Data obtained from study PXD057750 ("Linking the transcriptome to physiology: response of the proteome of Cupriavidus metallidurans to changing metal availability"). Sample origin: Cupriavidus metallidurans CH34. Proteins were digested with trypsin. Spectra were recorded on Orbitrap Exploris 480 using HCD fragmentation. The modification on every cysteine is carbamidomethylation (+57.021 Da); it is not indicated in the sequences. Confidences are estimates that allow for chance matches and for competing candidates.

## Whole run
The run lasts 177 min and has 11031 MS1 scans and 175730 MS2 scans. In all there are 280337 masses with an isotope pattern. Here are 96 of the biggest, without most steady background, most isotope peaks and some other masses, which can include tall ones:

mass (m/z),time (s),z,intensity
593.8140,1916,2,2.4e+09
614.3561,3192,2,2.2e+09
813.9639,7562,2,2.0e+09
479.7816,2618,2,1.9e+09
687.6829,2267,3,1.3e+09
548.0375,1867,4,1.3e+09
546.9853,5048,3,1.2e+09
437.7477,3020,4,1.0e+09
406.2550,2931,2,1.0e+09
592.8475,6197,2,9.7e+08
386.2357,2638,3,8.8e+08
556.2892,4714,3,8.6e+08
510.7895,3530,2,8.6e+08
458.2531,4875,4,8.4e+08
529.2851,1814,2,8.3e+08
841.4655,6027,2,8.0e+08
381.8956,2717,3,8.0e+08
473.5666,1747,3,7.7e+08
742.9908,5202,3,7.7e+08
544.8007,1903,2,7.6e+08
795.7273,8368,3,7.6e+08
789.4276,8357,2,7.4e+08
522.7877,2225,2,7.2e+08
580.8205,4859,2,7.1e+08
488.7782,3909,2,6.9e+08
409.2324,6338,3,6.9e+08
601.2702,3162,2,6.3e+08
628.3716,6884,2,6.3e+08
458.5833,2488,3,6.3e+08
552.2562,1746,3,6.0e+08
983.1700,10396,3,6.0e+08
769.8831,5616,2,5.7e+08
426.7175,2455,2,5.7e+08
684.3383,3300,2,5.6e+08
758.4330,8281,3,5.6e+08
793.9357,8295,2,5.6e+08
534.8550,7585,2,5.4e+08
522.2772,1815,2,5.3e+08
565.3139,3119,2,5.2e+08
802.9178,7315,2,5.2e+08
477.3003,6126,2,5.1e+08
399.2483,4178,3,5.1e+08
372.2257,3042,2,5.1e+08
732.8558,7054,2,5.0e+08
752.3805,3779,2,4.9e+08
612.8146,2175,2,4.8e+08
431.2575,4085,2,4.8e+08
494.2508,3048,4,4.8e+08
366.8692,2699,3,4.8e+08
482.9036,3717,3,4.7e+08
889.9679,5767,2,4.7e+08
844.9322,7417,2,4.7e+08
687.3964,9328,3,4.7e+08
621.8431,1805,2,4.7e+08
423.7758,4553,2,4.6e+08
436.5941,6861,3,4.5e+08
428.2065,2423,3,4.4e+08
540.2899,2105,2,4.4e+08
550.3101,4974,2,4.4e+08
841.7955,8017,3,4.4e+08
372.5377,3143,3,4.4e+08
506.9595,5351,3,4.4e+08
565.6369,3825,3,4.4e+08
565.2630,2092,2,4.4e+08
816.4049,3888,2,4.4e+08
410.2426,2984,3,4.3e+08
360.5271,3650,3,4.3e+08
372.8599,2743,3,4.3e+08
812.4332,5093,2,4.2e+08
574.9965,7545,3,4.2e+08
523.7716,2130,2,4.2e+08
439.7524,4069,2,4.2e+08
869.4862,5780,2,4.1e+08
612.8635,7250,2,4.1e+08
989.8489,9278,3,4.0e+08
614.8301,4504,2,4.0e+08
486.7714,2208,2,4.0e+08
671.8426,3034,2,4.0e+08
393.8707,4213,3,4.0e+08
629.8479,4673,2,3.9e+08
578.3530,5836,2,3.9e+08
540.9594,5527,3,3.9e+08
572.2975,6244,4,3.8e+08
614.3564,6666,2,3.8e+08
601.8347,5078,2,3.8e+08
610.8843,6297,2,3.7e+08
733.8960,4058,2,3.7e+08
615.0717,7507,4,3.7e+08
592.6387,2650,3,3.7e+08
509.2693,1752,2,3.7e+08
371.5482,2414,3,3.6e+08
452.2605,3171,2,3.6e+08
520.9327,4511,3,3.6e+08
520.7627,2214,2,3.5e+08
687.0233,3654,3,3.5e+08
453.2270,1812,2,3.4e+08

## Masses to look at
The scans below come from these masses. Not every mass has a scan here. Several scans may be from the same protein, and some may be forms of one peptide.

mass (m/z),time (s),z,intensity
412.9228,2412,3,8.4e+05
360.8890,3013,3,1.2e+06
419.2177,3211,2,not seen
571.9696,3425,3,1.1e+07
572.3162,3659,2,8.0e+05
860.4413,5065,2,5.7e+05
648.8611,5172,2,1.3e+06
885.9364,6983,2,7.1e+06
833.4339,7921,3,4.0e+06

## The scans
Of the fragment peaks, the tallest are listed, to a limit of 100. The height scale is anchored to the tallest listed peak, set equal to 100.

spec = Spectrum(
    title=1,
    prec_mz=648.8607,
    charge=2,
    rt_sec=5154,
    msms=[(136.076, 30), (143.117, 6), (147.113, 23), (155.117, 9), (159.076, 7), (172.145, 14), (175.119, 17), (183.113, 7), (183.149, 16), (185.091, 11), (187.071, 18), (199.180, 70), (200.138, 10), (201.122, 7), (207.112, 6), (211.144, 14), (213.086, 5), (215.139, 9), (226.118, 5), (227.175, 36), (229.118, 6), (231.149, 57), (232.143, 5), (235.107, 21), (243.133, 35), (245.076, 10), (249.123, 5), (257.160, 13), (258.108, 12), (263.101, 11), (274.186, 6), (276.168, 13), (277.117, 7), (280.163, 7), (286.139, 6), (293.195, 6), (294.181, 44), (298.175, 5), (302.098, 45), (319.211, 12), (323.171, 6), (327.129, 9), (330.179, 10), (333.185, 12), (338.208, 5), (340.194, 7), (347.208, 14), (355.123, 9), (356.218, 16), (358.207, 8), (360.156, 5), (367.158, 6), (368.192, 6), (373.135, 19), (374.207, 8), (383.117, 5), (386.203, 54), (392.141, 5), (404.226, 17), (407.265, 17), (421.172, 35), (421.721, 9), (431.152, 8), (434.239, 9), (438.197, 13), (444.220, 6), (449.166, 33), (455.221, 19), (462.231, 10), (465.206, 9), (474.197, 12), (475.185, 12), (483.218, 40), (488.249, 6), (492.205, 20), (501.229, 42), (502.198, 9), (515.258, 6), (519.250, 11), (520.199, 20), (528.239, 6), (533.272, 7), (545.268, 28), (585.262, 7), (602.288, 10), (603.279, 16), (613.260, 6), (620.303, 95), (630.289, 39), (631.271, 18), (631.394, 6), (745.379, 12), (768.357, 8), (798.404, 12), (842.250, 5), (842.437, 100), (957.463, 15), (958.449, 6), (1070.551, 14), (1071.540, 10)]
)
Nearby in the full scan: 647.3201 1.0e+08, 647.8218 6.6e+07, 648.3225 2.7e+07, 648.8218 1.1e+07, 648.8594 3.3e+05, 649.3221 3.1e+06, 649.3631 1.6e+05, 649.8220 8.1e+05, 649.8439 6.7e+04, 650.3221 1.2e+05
Ions assigned: 175.12 y1; 333.19 y3; 545.27 y5; 745.38 y7; 842.44 y8; 421.72 y8^2; 957.46 y9; 1070.55 y10; 227.18 b2; 528.24 y5-17; 199.18 a2
Peptide call: LILDPSLPDSAR
Confidence in the match: 0.99

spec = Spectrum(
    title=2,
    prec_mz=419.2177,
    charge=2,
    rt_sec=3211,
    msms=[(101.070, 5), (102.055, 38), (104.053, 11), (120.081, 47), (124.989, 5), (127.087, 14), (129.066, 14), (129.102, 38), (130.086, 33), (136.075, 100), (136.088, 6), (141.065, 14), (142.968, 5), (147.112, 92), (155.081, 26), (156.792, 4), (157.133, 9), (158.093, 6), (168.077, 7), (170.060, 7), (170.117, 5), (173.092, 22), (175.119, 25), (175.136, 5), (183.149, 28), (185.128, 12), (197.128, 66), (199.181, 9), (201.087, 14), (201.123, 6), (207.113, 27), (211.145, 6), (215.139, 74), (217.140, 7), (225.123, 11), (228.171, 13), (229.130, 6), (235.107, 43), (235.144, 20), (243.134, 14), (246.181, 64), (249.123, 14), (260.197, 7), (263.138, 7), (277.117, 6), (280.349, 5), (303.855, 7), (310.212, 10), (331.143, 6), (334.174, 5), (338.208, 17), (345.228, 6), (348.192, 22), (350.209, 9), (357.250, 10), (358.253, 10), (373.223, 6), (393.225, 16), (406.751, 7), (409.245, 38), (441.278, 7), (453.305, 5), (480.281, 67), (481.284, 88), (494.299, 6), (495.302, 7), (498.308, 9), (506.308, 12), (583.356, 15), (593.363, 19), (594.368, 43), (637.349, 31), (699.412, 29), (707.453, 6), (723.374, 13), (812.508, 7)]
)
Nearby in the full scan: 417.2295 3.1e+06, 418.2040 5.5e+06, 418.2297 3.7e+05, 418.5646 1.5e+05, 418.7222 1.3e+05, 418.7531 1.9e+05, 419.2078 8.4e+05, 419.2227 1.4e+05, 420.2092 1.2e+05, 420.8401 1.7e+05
Ions assigned: 175.12 y1; 393.23 y3; 506.31 y4; 637.35 y5; 201.09 b2; 158.09 y1-17; 229.13 y2-17; 173.09 a2; 102.06 imm(E); 104.05 imm(M); 120.08 imm(F)
Peptide call: AEMLFAR
Confidence in the match: 0.60

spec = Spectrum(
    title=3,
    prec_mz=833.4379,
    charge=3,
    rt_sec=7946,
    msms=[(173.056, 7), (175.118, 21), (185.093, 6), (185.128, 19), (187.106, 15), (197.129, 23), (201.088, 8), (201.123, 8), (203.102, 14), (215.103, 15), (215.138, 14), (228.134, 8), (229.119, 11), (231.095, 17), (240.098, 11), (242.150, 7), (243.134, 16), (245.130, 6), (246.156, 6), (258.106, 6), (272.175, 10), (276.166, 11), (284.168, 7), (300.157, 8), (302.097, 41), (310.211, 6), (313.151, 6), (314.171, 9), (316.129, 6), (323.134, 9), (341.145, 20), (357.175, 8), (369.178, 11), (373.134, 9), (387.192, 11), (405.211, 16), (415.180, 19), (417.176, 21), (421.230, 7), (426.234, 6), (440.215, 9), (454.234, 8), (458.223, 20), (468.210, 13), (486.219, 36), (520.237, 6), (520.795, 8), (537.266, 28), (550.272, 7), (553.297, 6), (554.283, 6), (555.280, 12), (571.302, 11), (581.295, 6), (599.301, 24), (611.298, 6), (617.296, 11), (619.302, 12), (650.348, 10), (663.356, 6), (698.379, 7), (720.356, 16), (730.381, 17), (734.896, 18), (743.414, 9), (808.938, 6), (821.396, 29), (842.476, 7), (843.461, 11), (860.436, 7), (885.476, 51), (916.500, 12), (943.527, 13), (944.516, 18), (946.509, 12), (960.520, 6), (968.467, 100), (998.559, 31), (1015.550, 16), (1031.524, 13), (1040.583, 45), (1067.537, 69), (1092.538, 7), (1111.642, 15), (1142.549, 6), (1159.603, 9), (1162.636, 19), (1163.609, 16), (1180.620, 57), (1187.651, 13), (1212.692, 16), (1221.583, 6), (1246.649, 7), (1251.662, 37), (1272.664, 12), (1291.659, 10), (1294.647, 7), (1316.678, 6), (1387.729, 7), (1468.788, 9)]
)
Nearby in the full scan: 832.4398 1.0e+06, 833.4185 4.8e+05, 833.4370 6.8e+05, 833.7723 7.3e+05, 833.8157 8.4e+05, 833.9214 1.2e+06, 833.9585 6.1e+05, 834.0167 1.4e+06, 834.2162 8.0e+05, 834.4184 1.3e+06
Ions assigned: 175.12 y1; 743.41 y6; 842.48 y7; 943.53 y8; 1040.58 y9; 520.80 y9^2; 1187.65 y10; 1387.73 y12; 215.10 b2; 314.17 b3; 187.11 a2
Peptide call: DVVQQATQQLAEFPTVQALQQR
Confidence in the match: 0.90
Further peaks fit a co-eluting peptide: TEWISPVSM(ox)GNPHAVQIVDDVEQFPVLQDGPVIEHHK [z=5] - 231.10 b2; 284.17 y2; 417.18 b3; 421.23 y3; 550.27 y4; 617.30 b5; 663.36 y5; 916.50 y8; 1031.52 y9; 1272.66 y11; 1468.79 y13

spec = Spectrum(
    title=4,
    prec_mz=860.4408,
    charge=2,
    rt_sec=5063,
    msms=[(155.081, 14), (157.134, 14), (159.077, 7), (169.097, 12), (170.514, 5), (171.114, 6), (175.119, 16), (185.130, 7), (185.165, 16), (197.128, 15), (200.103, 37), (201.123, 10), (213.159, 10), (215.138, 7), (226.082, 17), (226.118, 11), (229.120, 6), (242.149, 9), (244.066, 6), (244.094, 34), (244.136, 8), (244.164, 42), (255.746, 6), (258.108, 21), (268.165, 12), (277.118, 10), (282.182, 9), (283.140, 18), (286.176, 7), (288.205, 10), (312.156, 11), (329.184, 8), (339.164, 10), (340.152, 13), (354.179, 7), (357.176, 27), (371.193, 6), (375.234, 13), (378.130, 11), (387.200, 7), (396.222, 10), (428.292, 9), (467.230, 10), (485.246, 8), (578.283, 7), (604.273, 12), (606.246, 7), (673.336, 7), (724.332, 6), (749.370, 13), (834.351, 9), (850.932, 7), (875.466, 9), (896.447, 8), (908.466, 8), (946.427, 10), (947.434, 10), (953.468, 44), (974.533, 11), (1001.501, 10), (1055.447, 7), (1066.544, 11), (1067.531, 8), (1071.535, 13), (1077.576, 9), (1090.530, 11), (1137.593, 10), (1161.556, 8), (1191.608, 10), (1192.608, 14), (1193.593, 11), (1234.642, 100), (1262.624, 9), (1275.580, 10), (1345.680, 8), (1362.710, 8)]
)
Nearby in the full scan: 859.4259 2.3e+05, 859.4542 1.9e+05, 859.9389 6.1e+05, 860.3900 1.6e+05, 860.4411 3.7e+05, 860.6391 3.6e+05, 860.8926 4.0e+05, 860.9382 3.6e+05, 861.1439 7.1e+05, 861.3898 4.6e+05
Ions assigned: 175.12 y1; 375.23 y3; 749.37 y7; 896.45 y8; 953.47 y9; 1066.54 y10; 1137.59 y11; 1234.64 y12; 1362.71 y13; 244.09 b2; 357.18 b3; 1345.68 y13-17; 673.34 y13-17^2; 226.08 b2-18; 339.16 b3-18; 340.15 b3-17; 467.23 b4-18; 329.18 a3; 850.93 precursor-18^2; 242.15 internal-ALG; 282.18 internal-PAL
Peptide call: QDIQPALGFGTTDVTR via the M+1 peak
Confidence in the match: 0.99

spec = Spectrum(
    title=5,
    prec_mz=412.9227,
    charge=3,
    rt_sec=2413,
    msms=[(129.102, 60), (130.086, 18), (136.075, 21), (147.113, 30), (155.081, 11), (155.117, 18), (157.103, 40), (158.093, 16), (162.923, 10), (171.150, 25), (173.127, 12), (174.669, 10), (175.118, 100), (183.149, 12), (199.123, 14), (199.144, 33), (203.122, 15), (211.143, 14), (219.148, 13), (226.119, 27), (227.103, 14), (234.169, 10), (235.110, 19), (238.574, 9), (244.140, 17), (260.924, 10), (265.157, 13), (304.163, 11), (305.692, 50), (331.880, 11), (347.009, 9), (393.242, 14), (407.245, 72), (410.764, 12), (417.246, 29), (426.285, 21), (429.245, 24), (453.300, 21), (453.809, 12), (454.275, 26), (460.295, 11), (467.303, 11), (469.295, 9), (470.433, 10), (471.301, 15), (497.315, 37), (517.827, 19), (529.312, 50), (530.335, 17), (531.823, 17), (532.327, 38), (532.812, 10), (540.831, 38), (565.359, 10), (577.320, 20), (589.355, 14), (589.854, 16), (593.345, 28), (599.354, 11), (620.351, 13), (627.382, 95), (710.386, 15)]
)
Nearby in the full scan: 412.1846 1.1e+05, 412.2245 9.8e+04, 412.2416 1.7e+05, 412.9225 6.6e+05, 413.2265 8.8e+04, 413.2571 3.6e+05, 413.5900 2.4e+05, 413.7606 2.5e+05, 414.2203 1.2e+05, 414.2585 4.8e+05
Ions assigned: 175.12 y1; 304.16 y2; 417.25 y3; 530.34 y4; 627.38 y5; 497.32 y8^2; 331.88 y8^3; 540.83 y9^2; 244.14 b2; 454.28 b4; 305.69 b5^2; 410.76 b7^2; 467.30 b8^2; 531.82 b9^2; 158.09 y1-17; 593.35 b5-17; 426.29 a4; 407.25 precursor-17^3; 183.15 internal-PL-28; 211.14 internal-PL
Peptide call: RSPLRPLLER
Confidence in the match: 0.99

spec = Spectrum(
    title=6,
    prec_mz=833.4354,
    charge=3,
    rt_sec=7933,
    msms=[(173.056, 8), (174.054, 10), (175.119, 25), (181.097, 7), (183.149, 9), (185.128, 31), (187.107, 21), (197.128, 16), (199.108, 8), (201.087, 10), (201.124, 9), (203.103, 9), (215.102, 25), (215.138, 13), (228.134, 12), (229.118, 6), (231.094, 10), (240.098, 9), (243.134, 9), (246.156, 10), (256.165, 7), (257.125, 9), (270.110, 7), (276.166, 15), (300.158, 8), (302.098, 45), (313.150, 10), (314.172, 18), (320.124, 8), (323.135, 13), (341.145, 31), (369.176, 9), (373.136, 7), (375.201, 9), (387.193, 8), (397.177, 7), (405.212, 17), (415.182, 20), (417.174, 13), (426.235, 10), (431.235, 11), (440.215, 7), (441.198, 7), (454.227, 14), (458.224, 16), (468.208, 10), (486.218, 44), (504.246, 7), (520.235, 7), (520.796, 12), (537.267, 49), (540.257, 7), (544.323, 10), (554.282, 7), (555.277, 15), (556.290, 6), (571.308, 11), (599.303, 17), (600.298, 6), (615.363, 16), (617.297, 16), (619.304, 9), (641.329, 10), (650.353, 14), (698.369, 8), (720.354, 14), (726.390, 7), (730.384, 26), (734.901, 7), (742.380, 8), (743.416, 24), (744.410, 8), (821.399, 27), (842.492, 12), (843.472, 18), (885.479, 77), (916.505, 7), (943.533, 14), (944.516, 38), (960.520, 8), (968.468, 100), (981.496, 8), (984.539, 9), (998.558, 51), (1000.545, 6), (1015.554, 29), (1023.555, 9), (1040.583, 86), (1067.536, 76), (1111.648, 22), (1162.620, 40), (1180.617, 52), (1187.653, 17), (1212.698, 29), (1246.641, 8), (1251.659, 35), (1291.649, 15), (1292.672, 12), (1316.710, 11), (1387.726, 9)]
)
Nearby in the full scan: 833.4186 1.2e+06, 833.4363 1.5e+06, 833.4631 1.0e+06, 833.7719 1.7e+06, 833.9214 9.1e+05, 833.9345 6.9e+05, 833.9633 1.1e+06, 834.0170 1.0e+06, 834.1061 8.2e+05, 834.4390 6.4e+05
Same precursor as scan 3 and at about the same time. The peaks in common include that scan's y1, y6, y7, y8, y9, y9^2, y10 and y12.
Ions assigned: 175.12 y1; 431.24 y3; 544.32 y4; 615.36 y5; 743.42 y6; 842.49 y7; 943.53 y8; 1040.58 y9; 520.80 y9^2; 1187.65 y10; 1316.71 y11; 1387.73 y12; 215.10 b2; 314.17 b3; 641.33 b6; 742.38 b7; 726.39 y6-17; 1023.56 y9-17; 187.11 a2
Peptide call: DVVQQATQQLAEFPTVQALQQR
Confidence in the match: 0.99

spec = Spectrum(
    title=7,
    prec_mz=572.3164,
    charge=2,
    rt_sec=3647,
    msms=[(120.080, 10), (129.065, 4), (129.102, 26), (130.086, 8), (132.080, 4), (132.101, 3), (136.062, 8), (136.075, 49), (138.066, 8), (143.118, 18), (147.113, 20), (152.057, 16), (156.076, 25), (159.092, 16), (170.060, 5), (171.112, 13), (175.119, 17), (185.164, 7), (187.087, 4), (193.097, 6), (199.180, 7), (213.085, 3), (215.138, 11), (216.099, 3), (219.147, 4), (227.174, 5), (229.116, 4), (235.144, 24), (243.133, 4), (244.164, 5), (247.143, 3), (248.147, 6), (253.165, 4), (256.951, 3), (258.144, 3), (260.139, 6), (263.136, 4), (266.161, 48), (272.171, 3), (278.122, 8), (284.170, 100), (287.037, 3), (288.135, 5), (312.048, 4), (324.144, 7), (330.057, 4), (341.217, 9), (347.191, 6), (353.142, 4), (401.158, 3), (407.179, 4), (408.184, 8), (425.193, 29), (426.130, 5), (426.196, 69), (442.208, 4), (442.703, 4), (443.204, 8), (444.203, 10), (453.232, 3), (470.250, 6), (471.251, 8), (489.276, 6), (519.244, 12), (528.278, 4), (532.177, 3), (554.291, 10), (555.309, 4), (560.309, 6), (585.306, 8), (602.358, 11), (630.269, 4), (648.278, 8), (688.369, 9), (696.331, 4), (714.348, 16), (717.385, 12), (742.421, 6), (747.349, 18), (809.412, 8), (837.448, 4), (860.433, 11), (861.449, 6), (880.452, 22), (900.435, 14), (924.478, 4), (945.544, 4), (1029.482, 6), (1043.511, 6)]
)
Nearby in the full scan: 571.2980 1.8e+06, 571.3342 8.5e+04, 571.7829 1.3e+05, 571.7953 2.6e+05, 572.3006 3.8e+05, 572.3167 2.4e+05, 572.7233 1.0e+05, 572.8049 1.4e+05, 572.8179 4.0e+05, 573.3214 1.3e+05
Ions assigned: 147.11 y1; 347.19 y3; 519.24 y5; 648.28 y6; 747.35 y7; 860.43 y8; 171.11 b2; 129.10 y1-18; 130.09 y1-17; 258.14 y2-18; 444.20 y4-18; 630.27 y6-18; 143.12 a2
Peptide call: GIILVEGDAEK
Confidence in the match: 0.90

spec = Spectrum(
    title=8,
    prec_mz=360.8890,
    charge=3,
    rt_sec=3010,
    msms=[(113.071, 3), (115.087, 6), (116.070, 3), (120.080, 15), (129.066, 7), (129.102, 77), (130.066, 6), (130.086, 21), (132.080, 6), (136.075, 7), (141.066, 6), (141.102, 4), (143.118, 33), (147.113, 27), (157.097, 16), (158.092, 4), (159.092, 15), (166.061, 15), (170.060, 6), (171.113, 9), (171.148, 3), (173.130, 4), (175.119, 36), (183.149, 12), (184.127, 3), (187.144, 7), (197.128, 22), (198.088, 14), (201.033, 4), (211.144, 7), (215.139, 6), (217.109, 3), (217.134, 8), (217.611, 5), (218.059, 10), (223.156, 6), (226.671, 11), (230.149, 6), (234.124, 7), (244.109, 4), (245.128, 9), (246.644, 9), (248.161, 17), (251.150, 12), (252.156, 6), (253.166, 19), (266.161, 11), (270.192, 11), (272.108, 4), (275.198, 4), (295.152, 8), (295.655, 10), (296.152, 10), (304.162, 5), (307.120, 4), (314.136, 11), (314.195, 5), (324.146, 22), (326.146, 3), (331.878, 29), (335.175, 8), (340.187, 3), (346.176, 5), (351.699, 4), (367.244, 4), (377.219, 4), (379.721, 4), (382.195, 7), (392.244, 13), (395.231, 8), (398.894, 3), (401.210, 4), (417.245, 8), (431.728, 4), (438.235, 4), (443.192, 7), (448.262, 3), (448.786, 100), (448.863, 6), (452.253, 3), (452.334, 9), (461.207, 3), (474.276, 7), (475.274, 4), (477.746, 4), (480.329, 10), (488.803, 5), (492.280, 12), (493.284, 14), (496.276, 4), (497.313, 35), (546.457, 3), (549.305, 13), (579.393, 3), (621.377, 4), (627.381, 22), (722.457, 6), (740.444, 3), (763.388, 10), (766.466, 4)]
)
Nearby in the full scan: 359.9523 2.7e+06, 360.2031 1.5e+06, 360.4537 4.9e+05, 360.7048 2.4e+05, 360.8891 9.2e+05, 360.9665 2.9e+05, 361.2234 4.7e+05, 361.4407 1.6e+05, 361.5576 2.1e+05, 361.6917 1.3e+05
Compared with scan 5, this peptide measures about 156.10 Da lighter. Recurring here: that scan's y1, y2, y3, y5, y8^2 and y8^3.
Ions assigned: 175.12 y1; 304.16 y2; 417.25 y3; 627.38 y5; 314.20 y5^2; 392.24 y6^2; 448.79 y7^2; 497.31 y8^2; 331.88 y8^3; 158.09 y1-17; 488.80 y8-17^2; 157.10 a2; 367.24 internal-PLR; 480.33 internal-LRPL
Peptide call: SPLRPLLER
Confidence in the match: 0.99

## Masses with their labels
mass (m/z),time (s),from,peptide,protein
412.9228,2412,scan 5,RSPLRPLLER,ATP-dependent endonuclease (Q1LBX9)
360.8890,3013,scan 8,SPLRPLLER,ATP-dependent endonuclease (Q1LBX9)
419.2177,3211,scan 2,AEMLFAR (uncertain),"ATP-dependent endonuclease (Q1LBX9), if the peptide is right"
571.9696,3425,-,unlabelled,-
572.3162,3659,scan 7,GIILVEGDAEK,ATP-dependent endonuclease (Q1LBX9)
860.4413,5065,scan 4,QDIQPALGFGTTDVTR via the M+1 peak,ATP-dependent endonuclease (Q1LBX9)
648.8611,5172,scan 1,LILDPSLPDSAR,ATP-dependent endonuclease (Q1LBX9)
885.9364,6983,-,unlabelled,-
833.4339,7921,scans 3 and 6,DVVQQATQQLAEFPTVQALQQR,ATP-dependent endonuclease (Q1LBX9)

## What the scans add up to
- Scans 1, 3, 4, 5, 6, 7 and 8: 6 peptides of ATP-dependent endonuclease (Rmet_5488, Q1LBX9). These scans cover residues 44-55, 170-179, 194-215, 228-243 and 391-401 of its 598 residues. Scan 2 may belong here too.